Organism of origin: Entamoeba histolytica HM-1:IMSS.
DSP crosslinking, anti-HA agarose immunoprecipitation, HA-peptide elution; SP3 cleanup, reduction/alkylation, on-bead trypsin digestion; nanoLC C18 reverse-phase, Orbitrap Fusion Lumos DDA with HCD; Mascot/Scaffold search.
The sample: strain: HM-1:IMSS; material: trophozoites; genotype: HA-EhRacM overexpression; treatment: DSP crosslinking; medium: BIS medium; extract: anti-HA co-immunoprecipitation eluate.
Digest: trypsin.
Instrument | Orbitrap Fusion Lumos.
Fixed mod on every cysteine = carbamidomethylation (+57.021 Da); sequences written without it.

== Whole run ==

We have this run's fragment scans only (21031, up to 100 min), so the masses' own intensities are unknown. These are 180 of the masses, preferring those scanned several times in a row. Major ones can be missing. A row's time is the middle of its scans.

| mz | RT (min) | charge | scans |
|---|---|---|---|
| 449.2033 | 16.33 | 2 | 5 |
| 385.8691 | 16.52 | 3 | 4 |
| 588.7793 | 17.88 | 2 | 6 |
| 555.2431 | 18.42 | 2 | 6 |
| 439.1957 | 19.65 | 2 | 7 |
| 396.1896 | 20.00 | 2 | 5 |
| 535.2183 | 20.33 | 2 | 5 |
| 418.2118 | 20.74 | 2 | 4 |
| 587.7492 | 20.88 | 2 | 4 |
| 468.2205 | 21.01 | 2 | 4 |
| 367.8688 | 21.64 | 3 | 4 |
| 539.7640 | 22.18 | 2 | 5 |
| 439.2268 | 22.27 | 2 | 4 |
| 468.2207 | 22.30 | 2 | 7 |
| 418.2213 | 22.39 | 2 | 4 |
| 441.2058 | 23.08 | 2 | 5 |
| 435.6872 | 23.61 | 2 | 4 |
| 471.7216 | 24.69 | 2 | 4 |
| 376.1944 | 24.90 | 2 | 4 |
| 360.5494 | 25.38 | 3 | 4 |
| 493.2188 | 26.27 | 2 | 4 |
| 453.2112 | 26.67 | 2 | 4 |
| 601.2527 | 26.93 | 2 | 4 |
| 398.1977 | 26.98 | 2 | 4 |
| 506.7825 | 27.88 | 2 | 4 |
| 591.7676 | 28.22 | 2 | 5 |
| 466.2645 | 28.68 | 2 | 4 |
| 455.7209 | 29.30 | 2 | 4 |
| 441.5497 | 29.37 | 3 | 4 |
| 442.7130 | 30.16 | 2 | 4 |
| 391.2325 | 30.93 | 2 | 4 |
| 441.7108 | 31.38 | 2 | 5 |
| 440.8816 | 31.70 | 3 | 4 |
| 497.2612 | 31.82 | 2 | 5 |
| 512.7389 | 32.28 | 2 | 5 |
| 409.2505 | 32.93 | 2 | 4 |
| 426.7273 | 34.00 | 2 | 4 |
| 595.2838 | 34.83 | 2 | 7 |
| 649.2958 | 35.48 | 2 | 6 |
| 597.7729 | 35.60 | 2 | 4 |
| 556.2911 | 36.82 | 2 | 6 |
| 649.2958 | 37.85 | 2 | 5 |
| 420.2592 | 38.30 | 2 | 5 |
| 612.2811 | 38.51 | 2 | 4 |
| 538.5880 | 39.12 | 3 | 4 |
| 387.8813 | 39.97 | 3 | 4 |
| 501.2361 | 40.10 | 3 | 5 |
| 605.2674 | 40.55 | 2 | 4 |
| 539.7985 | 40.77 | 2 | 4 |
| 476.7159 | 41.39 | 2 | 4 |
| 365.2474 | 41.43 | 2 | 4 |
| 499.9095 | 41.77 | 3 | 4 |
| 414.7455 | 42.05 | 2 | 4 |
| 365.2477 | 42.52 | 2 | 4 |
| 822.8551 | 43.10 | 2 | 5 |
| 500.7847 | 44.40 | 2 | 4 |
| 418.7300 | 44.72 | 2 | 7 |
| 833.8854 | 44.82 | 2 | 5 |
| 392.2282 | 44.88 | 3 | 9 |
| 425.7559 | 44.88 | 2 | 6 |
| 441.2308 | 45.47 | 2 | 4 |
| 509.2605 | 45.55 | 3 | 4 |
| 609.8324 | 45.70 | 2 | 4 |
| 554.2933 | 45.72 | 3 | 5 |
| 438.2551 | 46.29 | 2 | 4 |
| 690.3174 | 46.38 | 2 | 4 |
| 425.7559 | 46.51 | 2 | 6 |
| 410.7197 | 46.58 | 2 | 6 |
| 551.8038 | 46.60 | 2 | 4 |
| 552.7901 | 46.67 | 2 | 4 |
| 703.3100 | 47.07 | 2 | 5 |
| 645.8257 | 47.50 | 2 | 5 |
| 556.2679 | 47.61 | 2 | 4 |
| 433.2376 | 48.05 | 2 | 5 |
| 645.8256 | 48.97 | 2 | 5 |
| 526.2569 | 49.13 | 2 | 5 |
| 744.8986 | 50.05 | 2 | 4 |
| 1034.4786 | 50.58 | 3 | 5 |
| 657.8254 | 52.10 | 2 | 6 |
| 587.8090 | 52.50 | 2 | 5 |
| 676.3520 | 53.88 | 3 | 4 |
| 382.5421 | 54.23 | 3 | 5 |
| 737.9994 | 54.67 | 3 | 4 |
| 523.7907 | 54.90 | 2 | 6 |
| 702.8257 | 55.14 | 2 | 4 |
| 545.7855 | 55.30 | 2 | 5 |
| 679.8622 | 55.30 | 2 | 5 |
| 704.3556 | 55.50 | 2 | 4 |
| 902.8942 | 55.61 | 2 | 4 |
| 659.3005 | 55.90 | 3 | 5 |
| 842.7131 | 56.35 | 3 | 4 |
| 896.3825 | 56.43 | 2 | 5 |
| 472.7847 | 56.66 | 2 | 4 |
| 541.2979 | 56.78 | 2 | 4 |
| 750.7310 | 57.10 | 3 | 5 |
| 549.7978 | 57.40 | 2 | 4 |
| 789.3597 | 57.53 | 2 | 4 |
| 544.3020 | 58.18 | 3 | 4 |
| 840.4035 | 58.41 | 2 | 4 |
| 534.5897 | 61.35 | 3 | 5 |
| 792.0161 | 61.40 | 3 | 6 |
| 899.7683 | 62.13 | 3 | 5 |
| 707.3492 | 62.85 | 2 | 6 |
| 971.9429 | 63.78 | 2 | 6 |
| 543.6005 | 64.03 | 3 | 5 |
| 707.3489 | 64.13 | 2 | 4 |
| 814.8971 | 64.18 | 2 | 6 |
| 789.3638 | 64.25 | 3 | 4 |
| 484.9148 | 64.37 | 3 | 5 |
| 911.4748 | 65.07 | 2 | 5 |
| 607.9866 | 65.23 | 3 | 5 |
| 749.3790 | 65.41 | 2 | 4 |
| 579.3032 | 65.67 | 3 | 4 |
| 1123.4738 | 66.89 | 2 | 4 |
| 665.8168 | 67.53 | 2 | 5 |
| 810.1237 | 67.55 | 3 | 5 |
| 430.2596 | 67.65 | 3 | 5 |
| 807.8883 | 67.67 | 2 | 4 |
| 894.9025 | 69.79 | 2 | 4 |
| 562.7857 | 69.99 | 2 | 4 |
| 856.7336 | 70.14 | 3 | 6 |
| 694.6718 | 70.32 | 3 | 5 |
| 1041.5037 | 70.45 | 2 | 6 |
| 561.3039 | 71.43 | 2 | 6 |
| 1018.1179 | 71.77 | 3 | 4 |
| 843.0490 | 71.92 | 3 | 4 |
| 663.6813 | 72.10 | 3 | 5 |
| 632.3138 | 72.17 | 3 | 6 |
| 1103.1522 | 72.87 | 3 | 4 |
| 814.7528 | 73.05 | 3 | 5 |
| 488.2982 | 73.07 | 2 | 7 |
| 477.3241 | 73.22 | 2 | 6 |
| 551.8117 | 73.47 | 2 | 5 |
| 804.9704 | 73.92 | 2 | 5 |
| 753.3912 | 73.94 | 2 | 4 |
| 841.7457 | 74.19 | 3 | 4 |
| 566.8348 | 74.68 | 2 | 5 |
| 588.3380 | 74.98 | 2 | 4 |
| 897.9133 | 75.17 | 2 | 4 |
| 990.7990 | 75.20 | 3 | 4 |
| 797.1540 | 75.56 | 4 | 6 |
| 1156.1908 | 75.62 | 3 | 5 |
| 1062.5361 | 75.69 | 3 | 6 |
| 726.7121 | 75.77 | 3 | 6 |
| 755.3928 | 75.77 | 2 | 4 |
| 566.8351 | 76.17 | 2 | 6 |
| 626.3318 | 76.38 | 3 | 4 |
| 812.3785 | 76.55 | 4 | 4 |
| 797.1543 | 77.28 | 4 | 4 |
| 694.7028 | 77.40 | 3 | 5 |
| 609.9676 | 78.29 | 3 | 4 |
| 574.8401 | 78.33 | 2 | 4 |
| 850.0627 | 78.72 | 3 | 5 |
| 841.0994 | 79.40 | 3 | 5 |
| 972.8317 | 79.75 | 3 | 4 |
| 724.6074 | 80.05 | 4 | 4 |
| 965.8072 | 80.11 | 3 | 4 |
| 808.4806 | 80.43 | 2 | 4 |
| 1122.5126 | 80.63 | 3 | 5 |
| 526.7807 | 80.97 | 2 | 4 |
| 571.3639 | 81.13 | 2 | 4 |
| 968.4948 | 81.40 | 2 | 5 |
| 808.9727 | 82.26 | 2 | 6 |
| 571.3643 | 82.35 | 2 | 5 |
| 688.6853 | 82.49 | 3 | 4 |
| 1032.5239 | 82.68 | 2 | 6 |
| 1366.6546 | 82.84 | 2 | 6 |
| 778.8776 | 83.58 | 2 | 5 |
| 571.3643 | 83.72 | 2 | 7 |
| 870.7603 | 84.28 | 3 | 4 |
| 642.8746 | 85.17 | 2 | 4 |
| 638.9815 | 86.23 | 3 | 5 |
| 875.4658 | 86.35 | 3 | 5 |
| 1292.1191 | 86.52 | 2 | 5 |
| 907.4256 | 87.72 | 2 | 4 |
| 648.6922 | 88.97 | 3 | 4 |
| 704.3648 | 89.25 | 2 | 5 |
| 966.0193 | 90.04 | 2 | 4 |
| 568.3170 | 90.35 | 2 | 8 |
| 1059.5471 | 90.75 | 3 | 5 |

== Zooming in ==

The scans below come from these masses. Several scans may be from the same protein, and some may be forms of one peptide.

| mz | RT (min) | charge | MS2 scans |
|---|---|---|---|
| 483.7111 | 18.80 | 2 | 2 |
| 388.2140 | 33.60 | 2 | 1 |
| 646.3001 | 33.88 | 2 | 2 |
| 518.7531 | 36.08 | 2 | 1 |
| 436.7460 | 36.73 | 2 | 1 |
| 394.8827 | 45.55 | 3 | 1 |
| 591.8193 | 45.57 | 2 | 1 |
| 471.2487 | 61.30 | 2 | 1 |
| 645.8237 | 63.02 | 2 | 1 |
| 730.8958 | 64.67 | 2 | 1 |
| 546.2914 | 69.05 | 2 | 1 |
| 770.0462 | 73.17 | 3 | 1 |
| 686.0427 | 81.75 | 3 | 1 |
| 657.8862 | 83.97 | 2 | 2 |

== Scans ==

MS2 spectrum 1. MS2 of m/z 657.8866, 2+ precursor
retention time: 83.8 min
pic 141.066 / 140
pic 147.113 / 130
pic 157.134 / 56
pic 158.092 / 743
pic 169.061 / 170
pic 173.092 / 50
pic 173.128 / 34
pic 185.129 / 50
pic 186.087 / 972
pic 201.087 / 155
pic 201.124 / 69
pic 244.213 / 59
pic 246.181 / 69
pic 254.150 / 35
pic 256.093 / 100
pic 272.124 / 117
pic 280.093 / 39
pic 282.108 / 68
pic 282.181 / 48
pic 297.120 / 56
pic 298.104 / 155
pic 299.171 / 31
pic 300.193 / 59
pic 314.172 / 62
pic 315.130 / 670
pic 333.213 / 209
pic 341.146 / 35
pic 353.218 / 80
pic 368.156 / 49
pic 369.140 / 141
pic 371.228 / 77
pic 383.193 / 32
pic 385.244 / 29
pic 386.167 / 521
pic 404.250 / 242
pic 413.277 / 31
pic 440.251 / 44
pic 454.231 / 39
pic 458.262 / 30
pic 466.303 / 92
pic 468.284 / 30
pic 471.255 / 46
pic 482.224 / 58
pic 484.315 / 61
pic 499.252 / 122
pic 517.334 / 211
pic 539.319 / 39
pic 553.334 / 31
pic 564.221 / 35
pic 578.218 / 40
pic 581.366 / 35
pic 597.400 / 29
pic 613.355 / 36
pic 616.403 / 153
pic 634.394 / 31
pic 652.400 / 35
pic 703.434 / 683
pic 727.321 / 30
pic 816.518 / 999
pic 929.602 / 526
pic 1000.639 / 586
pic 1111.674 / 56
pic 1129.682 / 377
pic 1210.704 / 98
Putative peptide: NAEAILSVLASVK, confident, 99%
Source protein: Actin-related protein 2/3 complex subunit 5 (EHI_103440, B1N2Q5)
Assigned peaks:
y1: 147.113
y2: 246.181
y3: 333.213
y4: 404.250
y5: 517.334
y6: 616.403
y7: 703.434
y8: 816.518
y9: 929.602
y10: 1000.639
y11: 1129.682
b2: 186.087
b3: 315.130
b4: 386.167
b5: 499.252
y6-NH3++: 300.193
y11-H2O: 1111.674
b2-NH3: 169.061
b3-H2O: 297.120
b3-NH3: 298.104
b4-H2O: 368.156
b4-NH3: 369.140
b5-NH3: 482.224
a2: 158.092
a5: 471.255
internal-AI-CO: 157.134
internal-AE-CO: 173.092
internal-LS-CO: 173.128
internal-AI: 185.129
internal-AE: 201.087
internal-LS: 201.124
internal-AEA: 272.124
internal-EAI: 314.172
internal-SVLA: 371.228
internal-AILS: 385.244
internal-ILSV: 413.277

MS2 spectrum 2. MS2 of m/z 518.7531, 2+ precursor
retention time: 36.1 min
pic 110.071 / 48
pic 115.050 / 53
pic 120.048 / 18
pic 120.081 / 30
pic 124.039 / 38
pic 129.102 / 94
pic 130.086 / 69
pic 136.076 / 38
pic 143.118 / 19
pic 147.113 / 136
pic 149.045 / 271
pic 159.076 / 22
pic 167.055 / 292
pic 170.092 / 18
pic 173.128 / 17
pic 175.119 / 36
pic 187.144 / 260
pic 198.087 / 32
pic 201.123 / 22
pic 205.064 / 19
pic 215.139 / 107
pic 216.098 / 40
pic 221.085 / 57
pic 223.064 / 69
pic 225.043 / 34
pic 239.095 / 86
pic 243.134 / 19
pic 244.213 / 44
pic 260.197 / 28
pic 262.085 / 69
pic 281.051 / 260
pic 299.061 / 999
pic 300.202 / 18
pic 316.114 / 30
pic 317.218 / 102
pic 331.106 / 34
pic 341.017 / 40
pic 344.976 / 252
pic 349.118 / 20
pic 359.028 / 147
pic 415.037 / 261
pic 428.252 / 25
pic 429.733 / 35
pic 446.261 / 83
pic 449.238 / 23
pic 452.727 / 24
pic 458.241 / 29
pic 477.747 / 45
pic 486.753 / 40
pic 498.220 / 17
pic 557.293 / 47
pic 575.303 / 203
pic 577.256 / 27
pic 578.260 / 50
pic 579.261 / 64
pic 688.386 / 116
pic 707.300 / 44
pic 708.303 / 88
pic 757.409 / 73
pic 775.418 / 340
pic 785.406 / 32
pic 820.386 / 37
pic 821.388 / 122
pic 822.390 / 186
Putative peptide: GGM(+15.99)SIEEGLK, confident, 99%
Source protein: Actin-related protein 2/3 complex subunit 5 (EHI_103440, B1N2Q5)
Assigned peaks:
y1: 147.113
y2: 260.197
y3: 317.218
y4: 446.261
y5: 575.303
y6: 688.386
y7: 775.418
b2: 115.050
b3: 262.085
b4: 349.118
y1-H2O: 129.102
y1-NH3: 130.086
y4-H2O: 428.252
y5-H2O: 557.293
y7-H2O: 757.409
y8-H2O++: 452.727
b3-CH4SO: 198.087
b4-H2O: 331.106
precursor-CH4SO++: 486.753
internal-EEG: 316.114

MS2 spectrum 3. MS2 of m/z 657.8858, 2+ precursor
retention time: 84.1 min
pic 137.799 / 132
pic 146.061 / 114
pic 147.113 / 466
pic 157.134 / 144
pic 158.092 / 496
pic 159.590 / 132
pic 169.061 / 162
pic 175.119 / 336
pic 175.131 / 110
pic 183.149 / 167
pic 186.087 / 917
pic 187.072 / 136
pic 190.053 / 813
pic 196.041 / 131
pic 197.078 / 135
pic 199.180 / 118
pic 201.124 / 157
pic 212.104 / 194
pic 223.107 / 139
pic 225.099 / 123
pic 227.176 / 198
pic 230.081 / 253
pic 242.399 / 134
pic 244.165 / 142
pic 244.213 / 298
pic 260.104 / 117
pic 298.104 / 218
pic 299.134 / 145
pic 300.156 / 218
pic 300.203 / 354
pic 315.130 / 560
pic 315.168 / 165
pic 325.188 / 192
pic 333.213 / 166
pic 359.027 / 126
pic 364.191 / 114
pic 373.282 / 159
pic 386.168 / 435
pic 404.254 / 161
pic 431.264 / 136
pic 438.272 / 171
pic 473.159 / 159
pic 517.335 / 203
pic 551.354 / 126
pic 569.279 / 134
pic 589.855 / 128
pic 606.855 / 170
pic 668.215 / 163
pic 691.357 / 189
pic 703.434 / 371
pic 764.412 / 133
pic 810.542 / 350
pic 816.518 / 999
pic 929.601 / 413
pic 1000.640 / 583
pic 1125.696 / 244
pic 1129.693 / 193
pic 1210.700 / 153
Same precursor as scan 1 and at about the same time. The peaks in common include scan 1's y3, y4, y5, y7, y8, y9, y10 and y11.
Putative peptide: NAEAILSVLASVK, confident, 99%
Source protein: Actin-related protein 2/3 complex subunit 5 (EHI_103440, B1N2Q5)
Assigned peaks:
y1: 147.113
y3: 333.213
y4: 404.254
y5: 517.335
y7: 703.434
y8: 816.518
y9: 929.601
y10: 1000.640
y11: 1129.693
b2: 186.087
b3: 315.130
b4: 386.168
b2-NH3: 169.061
b3-NH3: 298.104
a2: 158.092
internal-IL-CO: 199.180
internal-LS: 201.124
internal-IL: 227.176

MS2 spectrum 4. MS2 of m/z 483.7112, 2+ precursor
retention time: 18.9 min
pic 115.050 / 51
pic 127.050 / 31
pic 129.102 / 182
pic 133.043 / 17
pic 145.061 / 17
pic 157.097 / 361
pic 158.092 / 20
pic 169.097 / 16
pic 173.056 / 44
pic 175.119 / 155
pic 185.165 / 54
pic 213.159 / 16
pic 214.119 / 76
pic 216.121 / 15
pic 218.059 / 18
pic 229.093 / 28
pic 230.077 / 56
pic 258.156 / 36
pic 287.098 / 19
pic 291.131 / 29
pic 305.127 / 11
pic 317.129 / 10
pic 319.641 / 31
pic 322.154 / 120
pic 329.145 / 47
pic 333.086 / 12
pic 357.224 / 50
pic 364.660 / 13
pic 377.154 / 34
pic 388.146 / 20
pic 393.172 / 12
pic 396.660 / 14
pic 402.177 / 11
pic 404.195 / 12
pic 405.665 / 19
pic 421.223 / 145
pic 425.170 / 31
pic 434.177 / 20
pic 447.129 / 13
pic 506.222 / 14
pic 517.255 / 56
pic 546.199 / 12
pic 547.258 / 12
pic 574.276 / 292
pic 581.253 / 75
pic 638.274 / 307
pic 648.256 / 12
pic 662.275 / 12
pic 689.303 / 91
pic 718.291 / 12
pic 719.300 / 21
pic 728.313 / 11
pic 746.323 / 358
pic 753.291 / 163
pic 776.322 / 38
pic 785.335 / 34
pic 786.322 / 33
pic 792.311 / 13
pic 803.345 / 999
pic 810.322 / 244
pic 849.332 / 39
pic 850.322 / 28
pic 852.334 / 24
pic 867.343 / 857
Putative peptide: VGGDGCVM(+15.99)R, confident, 99%
Source protein: Actin-related protein 2/3 complex subunit 5 (EHI_103440, B1N2Q5)
Assigned peaks:
y1: 175.119
y2: 322.154
y3: 421.223
y4: 581.253
y4++: 291.131
y5: 638.274
y5++: 319.641
y6++: 377.154
y7: 810.322
y7++: 405.665
y8: 867.343
y8++: 434.177
b2: 157.097
b3: 214.119
b4: 329.145
b6: 546.199
y1-NH3: 158.092
y2-CH4SO: 258.156
y2-NH3: 305.127
y3-CH4SO: 357.224
y3-NH3: 404.195
y4-CH4SO: 517.255
y5-CH4SO: 574.276
y6-CH4SO: 689.303
y7-CH4SO: 746.323
y7-H2O++: 396.660
y8-CH4SO: 803.345
y8-H2O: 849.332
y8-NH3: 850.322
y8-CH4SO++: 402.177
y8-H2O++: 425.170
a2: 129.102
internal-GG: 115.050
internal-GD-CO: 145.061
internal-GD: 173.056
internal-GC: 218.059
internal-GGD: 230.077
internal-GGDG: 287.098
internal-GCV: 317.129
internal-DGC: 333.086
immonium C(cam): 133.043

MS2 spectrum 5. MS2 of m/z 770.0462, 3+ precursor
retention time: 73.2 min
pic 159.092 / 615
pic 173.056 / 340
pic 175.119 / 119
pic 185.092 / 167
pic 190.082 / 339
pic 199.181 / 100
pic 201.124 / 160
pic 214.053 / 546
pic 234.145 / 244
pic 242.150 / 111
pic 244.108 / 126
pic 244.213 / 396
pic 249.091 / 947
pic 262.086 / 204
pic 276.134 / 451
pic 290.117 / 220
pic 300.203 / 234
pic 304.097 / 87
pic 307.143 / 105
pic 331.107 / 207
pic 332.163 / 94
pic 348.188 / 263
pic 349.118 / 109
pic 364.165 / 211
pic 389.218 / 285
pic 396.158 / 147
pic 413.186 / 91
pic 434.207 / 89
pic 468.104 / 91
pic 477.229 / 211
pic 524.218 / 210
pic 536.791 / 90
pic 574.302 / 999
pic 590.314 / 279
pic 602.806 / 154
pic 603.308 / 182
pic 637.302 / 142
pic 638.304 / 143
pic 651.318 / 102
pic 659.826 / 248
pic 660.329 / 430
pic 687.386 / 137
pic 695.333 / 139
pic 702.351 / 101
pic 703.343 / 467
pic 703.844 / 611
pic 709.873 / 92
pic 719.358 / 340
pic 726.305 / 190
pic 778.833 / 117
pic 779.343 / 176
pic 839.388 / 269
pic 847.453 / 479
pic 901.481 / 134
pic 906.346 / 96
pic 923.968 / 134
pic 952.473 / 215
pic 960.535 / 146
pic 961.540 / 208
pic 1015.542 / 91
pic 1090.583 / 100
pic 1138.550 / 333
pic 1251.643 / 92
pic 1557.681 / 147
Putative peptide: GGM(+15.99)SIEEGLKEM(+15.99)LDVIPLGCK, probable, 90%
Source protein: Actin-related protein 2/3 complex subunit 5 (EHI_103440, B1N2Q5)
Assigned peaks:
y2: 307.143
y3: 364.165
y5: 574.302
y6: 687.386
y8: 901.481
y12++: 709.873
y16++: 923.968
b3: 262.086
b4: 349.118
y2-NH3: 290.117
b4-H2O: 331.107
Probable second peptide in the scan: AAM(+15.99)IWIIGEYSDR, 2+, precursor 770.88. Ions: y1 175.119, y6 726.305, y7 839.388, y8 952.473, y9 1138.550, y10 1251.643

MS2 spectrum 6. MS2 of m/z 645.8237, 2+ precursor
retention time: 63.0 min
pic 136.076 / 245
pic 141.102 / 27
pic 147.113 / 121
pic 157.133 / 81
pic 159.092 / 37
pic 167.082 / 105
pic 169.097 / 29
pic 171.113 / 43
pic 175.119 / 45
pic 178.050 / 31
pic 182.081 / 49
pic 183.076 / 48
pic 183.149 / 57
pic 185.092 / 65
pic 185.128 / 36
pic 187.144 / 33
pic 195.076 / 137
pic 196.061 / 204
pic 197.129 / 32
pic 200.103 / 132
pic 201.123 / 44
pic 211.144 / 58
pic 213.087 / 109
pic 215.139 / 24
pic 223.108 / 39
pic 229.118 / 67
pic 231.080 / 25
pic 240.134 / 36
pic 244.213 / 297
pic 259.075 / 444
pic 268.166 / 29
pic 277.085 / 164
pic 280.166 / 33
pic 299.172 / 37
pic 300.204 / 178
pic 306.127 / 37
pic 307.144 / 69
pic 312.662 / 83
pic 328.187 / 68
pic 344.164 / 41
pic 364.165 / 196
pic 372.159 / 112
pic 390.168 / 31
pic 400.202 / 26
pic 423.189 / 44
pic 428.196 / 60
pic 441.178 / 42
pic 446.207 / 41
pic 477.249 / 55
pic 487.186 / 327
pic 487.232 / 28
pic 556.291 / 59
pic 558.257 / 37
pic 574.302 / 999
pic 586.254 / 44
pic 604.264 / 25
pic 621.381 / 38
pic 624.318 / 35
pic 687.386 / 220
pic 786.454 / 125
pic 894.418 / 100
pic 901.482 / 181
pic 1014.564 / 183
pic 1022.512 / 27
Against scan 5, the neutral mass is about 1017.48 Da lighter. Recurring here: scan 5's y2, y3, y5, y6 and y8.
Putative peptide: EM(+15.99)LDVIPLGCK, confident, 99%
Source protein: Actin-related protein 2/3 complex subunit 5 (EHI_103440, B1N2Q5)
Assigned peaks:
y1: 147.113
y2: 307.144
y3: 364.165
y4: 477.249
y5: 574.302
y6: 687.386
y7: 786.454
y8: 901.482
y9: 1014.564
b2: 277.085
b3: 390.168
b5: 604.264
b2-CH4SO: 213.087
b2-H2O: 259.075
b3-H2O: 372.159
b4-H2O: 487.186
b5-H2O: 586.254
internal-LG: 171.113
internal-IP-CO: 183.149
internal-LD-CO: 201.123
internal-IP: 211.144
internal-LD: 229.118
internal-PLG: 268.166
internal-LDV: 328.187
internal-PLGC: 428.196

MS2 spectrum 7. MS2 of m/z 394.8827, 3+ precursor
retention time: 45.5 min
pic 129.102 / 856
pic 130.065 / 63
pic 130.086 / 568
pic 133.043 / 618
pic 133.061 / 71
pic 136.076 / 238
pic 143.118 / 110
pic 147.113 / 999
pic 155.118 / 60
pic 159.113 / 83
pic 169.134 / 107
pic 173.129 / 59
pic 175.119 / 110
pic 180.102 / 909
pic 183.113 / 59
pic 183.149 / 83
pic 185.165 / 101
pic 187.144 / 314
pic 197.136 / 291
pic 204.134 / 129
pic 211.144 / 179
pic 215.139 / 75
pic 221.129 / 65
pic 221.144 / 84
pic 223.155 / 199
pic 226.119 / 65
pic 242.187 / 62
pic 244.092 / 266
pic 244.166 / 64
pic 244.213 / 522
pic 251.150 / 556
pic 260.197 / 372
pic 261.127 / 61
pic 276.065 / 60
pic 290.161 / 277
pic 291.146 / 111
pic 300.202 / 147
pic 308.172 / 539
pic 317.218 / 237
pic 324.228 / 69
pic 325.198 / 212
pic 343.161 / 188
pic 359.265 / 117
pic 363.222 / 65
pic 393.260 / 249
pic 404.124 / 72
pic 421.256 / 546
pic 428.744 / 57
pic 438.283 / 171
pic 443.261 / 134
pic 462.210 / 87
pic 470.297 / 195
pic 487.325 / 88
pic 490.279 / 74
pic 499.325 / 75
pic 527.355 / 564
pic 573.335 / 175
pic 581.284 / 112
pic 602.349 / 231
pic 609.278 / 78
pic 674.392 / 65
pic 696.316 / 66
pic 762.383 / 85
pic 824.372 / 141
Putative peptide: HLGICDQVIK, confident, 99%
Source protein: Actin-related protein 2/3 complex subunit 5 (EHI_103440, B1N2Q5)
Assigned peaks:
y1: 147.113
y2: 260.197
y3: 359.265
y4: 487.325
y4++: 244.166
y5: 602.349
y6: 762.383
b2: 251.150
b3: 308.172
b4: 421.256
b5: 581.284
b5++: 291.146
b6: 696.316
b7: 824.372
y1-H2O: 129.102
y1-NH3: 130.086
y2-H2O: 242.187
y4-NH3: 470.297
b3-H2O: 290.161
a2: 223.155
a4: 393.260
internal-DQV: 343.161
internal-CDQ: 404.124
immonium C(cam): 133.043

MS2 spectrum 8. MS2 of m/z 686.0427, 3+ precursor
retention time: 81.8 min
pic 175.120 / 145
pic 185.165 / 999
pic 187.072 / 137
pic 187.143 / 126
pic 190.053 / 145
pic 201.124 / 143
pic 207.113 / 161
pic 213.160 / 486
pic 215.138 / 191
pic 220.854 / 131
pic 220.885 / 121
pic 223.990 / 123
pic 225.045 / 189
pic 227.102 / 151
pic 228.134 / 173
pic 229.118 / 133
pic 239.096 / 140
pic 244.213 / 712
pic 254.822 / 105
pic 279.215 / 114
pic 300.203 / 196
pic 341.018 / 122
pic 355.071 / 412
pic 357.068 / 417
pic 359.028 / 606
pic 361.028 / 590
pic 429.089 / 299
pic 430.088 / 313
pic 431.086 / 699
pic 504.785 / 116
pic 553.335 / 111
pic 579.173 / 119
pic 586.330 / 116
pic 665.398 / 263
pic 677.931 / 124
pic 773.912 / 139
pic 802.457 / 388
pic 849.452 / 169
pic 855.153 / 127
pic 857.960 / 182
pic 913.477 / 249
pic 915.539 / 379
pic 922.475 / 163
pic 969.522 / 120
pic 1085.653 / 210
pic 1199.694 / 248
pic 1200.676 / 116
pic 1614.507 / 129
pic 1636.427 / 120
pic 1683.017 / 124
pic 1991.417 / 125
Putative peptide: VIEGLDTENGILHTLLYR, probable, 90%
Source protein: Uncharacterized protein (EHI_200040, C4M7L7)
Assigned peaks:
y1: 175.120
y5: 665.398
y6: 802.457
y7: 915.539
y9: 1085.653
y10: 1199.694
y15++: 857.960
y16++: 922.475
b2: 213.160
y15-NH3++: 849.452
y16-H2O++: 913.477
a2: 185.165

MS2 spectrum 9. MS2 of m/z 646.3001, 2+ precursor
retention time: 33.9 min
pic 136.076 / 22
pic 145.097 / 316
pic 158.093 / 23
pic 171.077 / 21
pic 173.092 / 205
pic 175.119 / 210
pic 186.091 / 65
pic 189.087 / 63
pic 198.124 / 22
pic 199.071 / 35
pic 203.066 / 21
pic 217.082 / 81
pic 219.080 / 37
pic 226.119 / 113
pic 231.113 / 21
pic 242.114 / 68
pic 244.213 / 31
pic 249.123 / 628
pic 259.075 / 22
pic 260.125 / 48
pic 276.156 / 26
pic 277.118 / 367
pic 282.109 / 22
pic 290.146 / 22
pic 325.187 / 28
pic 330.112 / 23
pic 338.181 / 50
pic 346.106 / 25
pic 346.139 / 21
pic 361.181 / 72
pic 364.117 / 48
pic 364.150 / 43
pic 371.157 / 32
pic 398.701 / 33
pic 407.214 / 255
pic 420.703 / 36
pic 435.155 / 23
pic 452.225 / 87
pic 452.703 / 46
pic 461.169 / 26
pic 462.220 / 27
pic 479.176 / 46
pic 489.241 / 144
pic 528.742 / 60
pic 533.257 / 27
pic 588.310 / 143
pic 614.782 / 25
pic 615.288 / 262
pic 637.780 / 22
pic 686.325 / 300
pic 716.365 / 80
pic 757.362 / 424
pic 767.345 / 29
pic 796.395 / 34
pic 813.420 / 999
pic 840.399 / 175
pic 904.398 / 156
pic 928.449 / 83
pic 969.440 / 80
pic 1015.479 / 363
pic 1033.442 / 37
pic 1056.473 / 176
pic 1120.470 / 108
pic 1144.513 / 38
Putative peptide: FESDPQVQADR, confident, 99%
Source protein: Uncharacterized protein (EHI_068670, C4LU57)
Assigned peaks:
y1: 175.119
y2: 290.146
y3: 361.181
y4: 489.241
y5: 588.310
y6: 716.365
y7: 813.420
y7++: 407.214
y8: 928.449
y9: 1015.479
y10: 1144.513
b2: 277.118
b3: 364.150
b4: 479.176
y1-NH3: 158.093
y7-NH3: 796.395
y7-NH3++: 398.701
b3-H2O: 346.139
b4-H2O: 461.169
a2: 249.123
precursor-NH3++: 637.780
internal-ES-CO: 189.087
internal-PQ-CO: 198.124
internal-ES-H2O: 199.071
internal-SD: 203.066
internal-ES: 217.082
internal-PQ: 226.119
internal-PQV: 325.187

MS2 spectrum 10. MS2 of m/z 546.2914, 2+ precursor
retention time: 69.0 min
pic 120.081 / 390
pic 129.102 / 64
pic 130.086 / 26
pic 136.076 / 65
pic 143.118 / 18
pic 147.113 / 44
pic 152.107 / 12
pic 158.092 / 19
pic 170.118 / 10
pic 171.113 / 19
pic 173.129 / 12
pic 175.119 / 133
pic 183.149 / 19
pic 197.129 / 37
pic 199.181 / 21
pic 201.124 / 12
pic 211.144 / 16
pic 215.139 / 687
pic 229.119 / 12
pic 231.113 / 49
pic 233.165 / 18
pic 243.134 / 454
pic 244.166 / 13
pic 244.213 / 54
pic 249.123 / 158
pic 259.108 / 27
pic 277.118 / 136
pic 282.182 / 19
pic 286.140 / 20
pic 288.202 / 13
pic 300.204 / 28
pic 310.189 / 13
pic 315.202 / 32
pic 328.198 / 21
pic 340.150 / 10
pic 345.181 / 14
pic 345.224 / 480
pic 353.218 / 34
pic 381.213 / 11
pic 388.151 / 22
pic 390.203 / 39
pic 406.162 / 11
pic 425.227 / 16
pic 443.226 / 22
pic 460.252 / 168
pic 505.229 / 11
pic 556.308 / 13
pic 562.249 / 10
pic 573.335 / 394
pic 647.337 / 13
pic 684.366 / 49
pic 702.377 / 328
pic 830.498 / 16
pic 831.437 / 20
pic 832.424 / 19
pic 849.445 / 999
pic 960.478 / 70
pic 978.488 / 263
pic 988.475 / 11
Putative peptide: LEFELDGIR, confident, 99%
Source protein: Uncharacterized protein (EHI_068670, C4LU57)
Assigned peaks:
y1: 175.119
y2: 288.202
y3: 345.224
y4: 460.252
y5: 573.335
y6: 702.377
y7: 849.445
y7++: 425.227
y8: 978.488
b2: 243.134
b3: 390.203
y1-NH3: 158.092
y3-NH3: 328.198
y4-NH3: 443.226
y5-NH3: 556.308
y6-H2O: 684.366
y7-H2O: 831.437
y7-NH3: 832.424
y8-H2O: 960.478
a2: 215.139
internal-GI-CO: 143.118
internal-GI: 171.113
internal-LD-CO: 201.124
internal-LD: 229.119
internal-EF-CO: 249.123
internal-EF-H2O: 259.108
internal-EF: 277.118
internal-LDG: 286.140
internal-EFE-H2O: 388.151
internal-EFE: 406.162
internal-FELD: 505.229
immonium F: 120.081

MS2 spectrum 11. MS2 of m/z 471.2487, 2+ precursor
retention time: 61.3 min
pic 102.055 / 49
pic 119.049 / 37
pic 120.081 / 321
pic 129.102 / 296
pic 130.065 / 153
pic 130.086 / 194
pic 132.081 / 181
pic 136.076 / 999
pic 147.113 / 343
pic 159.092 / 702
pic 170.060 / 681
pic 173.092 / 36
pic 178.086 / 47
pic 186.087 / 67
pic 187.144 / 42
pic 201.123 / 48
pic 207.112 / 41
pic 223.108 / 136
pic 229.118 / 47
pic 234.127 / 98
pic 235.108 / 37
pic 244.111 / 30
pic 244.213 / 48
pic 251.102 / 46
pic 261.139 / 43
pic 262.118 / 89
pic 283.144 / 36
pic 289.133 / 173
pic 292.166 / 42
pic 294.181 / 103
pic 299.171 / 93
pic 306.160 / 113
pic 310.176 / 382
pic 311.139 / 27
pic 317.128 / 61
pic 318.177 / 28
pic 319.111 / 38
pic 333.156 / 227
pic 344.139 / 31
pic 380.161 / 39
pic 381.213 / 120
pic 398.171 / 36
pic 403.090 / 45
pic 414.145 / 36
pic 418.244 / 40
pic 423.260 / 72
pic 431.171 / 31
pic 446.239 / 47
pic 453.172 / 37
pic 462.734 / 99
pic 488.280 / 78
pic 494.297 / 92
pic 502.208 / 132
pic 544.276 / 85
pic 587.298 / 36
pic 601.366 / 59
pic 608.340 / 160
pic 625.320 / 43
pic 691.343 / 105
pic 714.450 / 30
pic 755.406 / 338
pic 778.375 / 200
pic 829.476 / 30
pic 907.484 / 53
Putative peptide: WFNAIYK, confident, 99%
Source protein: Actin-related protein 2/3 complex subunit 5 (EHI_103440, B1N2Q5)
Assigned peaks:
y1: 147.113
y2: 310.176
y3: 423.260
y4: 494.297
y5: 608.340
y6: 755.406
y1-H2O: 129.102
y1-NH3: 130.086
y2-H2O: 292.166
b3-NH3: 431.171
b4-NH3: 502.208
a2: 306.160
precursor-NH3++: 462.734
internal-NA: 186.087
internal-FN: 262.118
internal-NAI: 299.171
internal-FNA: 333.156
internal-FNAI: 446.239
immonium F: 120.081
immonium Y: 136.076
immonium W: 159.092
Probable second peptide in the scan: YSFYSFK, 2+, precursor 471.23. Ions: b2 251.102, y2 294.181, y3 381.213, b3 398.171, y4 544.276, y5 691.343, y6 778.375

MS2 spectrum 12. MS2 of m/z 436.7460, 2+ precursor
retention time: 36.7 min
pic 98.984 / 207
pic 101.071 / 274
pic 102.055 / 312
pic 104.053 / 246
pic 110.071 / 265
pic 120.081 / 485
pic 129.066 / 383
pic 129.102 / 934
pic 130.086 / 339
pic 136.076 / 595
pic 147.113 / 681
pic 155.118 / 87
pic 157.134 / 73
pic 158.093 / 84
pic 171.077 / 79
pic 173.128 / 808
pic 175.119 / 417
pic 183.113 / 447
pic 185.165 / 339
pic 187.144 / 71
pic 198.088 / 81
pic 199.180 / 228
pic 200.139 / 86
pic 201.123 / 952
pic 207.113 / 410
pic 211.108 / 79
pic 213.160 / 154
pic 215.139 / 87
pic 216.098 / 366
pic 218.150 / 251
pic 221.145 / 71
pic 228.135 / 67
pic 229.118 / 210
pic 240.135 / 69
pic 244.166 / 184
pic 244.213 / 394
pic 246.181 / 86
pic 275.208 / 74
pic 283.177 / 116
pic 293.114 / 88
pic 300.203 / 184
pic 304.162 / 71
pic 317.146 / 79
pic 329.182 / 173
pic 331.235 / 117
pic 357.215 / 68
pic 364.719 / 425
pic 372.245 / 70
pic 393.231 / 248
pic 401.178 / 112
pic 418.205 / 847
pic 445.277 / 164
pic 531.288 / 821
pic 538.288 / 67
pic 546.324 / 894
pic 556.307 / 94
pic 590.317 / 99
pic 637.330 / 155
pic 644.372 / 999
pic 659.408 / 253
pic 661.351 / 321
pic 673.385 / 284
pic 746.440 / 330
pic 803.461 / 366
Putative peptide: EVLINER, probable, 85%; alternatively EVIINER, unlikely, 15%
These differ only by I and L, which have the same mass.
Source protein: Protein kinase domain-containing protein (EHI_061870, C4MA57)
Assigned peaks under the best match:
y1: 175.119
y2: 304.162
y3: 418.205
y4: 531.288
y5: 644.372
b2: 229.118
y1-NH3: 158.093
y3-NH3: 401.178
b2-H2O: 211.108
a1: 102.055
a2: 201.123

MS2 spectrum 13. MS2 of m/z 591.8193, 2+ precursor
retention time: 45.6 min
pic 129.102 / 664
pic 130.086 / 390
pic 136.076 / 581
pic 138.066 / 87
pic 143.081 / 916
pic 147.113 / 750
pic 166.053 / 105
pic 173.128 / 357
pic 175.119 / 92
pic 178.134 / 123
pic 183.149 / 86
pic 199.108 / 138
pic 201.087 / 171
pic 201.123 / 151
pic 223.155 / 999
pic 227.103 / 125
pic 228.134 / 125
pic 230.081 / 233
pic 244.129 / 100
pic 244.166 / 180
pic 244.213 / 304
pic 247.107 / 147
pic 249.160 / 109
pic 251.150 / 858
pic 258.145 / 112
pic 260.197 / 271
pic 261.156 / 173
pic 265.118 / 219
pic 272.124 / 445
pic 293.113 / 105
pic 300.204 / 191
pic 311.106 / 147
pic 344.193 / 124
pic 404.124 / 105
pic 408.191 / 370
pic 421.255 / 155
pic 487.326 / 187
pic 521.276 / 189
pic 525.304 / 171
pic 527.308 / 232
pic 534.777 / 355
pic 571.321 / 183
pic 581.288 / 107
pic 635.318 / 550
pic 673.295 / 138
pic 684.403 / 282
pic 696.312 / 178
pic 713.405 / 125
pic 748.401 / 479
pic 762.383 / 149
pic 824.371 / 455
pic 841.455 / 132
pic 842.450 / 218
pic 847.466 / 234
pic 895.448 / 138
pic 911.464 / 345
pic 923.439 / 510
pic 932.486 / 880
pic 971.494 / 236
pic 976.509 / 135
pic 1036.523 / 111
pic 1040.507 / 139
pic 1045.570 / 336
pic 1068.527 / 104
The same neutral mass as scan 7, in a different charge state and at about the same time. The peaks in common include that scan's b4, b5, b6, b7, y1, y2, y4 and y6.
Putative peptide: HLGICDQVIK, confident, 99%
Source protein: Actin-related protein 2/3 complex subunit 5 (EHI_103440, B1N2Q5)
Assigned peaks:
y1: 147.113
y2: 260.197
y4: 487.326
y6: 762.383
y8: 932.486
y9: 1045.570
b2: 251.150
b4: 421.255
b5: 581.288
b6: 696.312
b7: 824.371
b8: 923.439
b9: 1036.523
y1-H2O: 129.102
y1-NH3: 130.086
a2: 223.155
a8: 895.448
internal-CDQ: 404.124
Probable second peptide in the scan: AAEYLNIM(+15.99)NK, 2+, precursor 591.80. Ions: b2 143.081, y2 261.156, b3 272.124, y3 408.191, y4 521.276, y5 635.318, y6 748.401, y7 911.464, y8 1040.507

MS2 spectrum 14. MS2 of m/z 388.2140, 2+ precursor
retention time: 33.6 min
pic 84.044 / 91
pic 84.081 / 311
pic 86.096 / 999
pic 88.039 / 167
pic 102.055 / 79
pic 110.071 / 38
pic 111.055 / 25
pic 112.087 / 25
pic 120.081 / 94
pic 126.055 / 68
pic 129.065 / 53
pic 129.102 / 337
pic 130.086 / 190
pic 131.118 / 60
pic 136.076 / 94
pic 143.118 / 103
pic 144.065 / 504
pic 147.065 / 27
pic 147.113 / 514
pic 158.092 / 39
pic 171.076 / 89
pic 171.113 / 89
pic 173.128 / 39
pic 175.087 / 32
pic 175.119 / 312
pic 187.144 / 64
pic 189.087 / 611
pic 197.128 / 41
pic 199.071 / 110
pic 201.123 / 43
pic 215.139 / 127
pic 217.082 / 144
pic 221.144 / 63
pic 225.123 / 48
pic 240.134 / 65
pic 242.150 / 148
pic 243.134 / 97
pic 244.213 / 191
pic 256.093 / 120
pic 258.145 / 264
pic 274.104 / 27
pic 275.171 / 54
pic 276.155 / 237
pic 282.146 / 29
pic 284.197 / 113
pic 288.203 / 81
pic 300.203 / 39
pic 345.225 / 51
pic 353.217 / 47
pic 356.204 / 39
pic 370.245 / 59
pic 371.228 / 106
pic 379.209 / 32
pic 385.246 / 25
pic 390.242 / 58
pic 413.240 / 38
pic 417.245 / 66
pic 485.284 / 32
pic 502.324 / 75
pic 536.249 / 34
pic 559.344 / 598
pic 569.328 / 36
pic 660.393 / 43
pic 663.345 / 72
Putative peptide: DTGILEK, likely, 80%
Source protein: Actin-related protein 2/3 complex subunit 5 (EHI_103440, B1N2Q5), if the peptide is right
Assigned peaks:
y1: 147.113
y2: 276.155
y4: 502.324
y5: 559.344
y6: 660.393
b2: 217.082
b3: 274.104
y1-H2O: 129.102
y1-NH3: 130.086
y2-H2O: 258.145
y3-H2O: 371.228
b2-H2O: 199.071
b3-H2O: 256.093
a1: 88.039
a2: 189.087
precursor-H2O++: 379.209
internal-GI-CO: 143.118
internal-GI: 171.113
internal-LE-CO: 215.139
internal-LE-H2O: 225.123
internal-LE: 243.134
internal-GIL: 284.197
internal-TGIL: 385.246
internal-GILE: 413.240
immonium E-H2O: 84.044
immonium K-NH3: 84.081
immonium L/I: 86.096
immonium E: 102.055

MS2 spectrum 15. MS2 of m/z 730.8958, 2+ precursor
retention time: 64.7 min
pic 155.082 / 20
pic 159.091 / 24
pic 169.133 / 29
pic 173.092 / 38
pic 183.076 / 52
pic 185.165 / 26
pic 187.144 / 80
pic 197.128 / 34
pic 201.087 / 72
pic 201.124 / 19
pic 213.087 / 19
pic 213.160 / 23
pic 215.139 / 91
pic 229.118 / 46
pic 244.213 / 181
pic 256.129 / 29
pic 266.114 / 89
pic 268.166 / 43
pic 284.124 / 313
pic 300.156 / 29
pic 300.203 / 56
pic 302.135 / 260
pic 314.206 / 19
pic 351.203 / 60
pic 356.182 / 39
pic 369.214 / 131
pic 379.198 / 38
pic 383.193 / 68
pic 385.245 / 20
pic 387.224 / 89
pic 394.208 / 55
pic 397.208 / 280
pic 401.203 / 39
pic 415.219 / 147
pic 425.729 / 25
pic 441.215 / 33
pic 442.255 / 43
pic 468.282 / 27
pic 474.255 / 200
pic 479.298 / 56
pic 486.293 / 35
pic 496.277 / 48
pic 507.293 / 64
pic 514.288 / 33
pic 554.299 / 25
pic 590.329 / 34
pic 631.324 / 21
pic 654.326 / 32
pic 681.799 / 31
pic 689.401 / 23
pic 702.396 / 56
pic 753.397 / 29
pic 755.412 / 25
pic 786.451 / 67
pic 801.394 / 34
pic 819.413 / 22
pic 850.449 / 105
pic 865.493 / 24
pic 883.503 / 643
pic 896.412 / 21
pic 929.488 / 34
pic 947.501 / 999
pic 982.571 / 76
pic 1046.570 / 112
Putative peptide: EATIVPPAQIM(+15.99)FK, confident, 99%
Source protein: Actin-related protein 2/3 complex subunit 5 (EHI_103440, B1N2Q5)
Assigned peaks:
y3: 441.215
y4: 554.299
y6: 753.397
y7: 850.449
y7++: 425.729
y8: 947.501
y8++: 474.255
y9: 1046.570
b2: 201.087
b3: 302.135
b4: 415.219
b5: 514.288
y6-CH4SO: 689.401
y7-CH4SO: 786.451
y8-CH4SO: 883.503
y8-CH4SO++: 442.255
y9-CH4SO: 982.571
b2-H2O: 183.076
b3-H2O: 284.124
b4-H2O: 397.208
b5-H2O: 496.277
a2: 173.092
a4: 387.224
a5: 486.293
internal-VP-CO: 169.133
internal-IV-CO: 185.165
internal-TI-CO: 187.144
internal-VP: 197.128
internal-IV: 213.160
internal-TI: 215.139
internal-TIV: 314.206
internal-ATIV: 385.245
internal-PPAQ: 394.208
internal-PPAQI: 507.293
internal-PPAQIM(+15.99): 654.326

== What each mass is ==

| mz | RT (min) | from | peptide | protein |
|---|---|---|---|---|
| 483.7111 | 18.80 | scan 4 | VGGDGCVM(+15.99)R | Actin-related protein 2/3 complex subunit 5 (B1N2Q5) |
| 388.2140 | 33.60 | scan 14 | DTGILEK (uncertain) | Actin-related protein 2/3 complex subunit 5 (B1N2Q5), if the peptide is right |
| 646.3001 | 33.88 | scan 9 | FESDPQVQADR | Uncharacterized protein (C4LU57) |
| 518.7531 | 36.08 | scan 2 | GGM(+15.99)SIEEGLK | Actin-related protein 2/3 complex subunit 5 (B1N2Q5) |
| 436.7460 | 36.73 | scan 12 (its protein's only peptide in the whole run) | EVLINER | Protein kinase domain-containing protein (C4MA57) (rests on one peptide) |
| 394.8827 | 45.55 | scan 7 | HLGICDQVIK | Actin-related protein 2/3 complex subunit 5 (B1N2Q5) |
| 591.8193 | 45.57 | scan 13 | HLGICDQVIK | Actin-related protein 2/3 complex subunit 5 (B1N2Q5) |
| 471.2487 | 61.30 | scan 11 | WFNAIYK | Actin-related protein 2/3 complex subunit 5 (B1N2Q5) |
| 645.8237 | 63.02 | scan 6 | EM(+15.99)LDVIPLGCK | Actin-related protein 2/3 complex subunit 5 (B1N2Q5) |
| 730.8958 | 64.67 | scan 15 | EATIVPPAQIM(+15.99)FK | Actin-related protein 2/3 complex subunit 5 (B1N2Q5) |
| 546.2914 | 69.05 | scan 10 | LEFELDGIR | Uncharacterized protein (C4LU57) |
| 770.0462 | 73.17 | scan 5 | GGM(+15.99)SIEEGLKEM(+15.99)LDVIPLGCK | Actin-related protein 2/3 complex subunit 5 (B1N2Q5) |
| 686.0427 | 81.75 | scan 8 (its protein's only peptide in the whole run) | VIEGLDTENGILHTLLYR | Uncharacterized protein (C4M7L7) (rests on one peptide) |
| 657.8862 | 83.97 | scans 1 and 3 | NAEAILSVLASVK | Actin-related protein 2/3 complex subunit 5 (B1N2Q5) |

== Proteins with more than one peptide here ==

- Scans 1, 2, 3, 4, 5, 6, 7, 11, 13 and 15: 8 peptides of Actin-related protein 2/3 complex subunit 5 (EHI_103440, B1N2Q5). These scans cover residues 17-47, 55-67 and 100-128 of its 136 residues. Scan 14 may belong here too.
- Scans 9 and 10: 2 peptides of Uncharacterized protein (EHI_068670, C4LU57). These scans cover residues 124-134 and 141-149 of its 166 residues.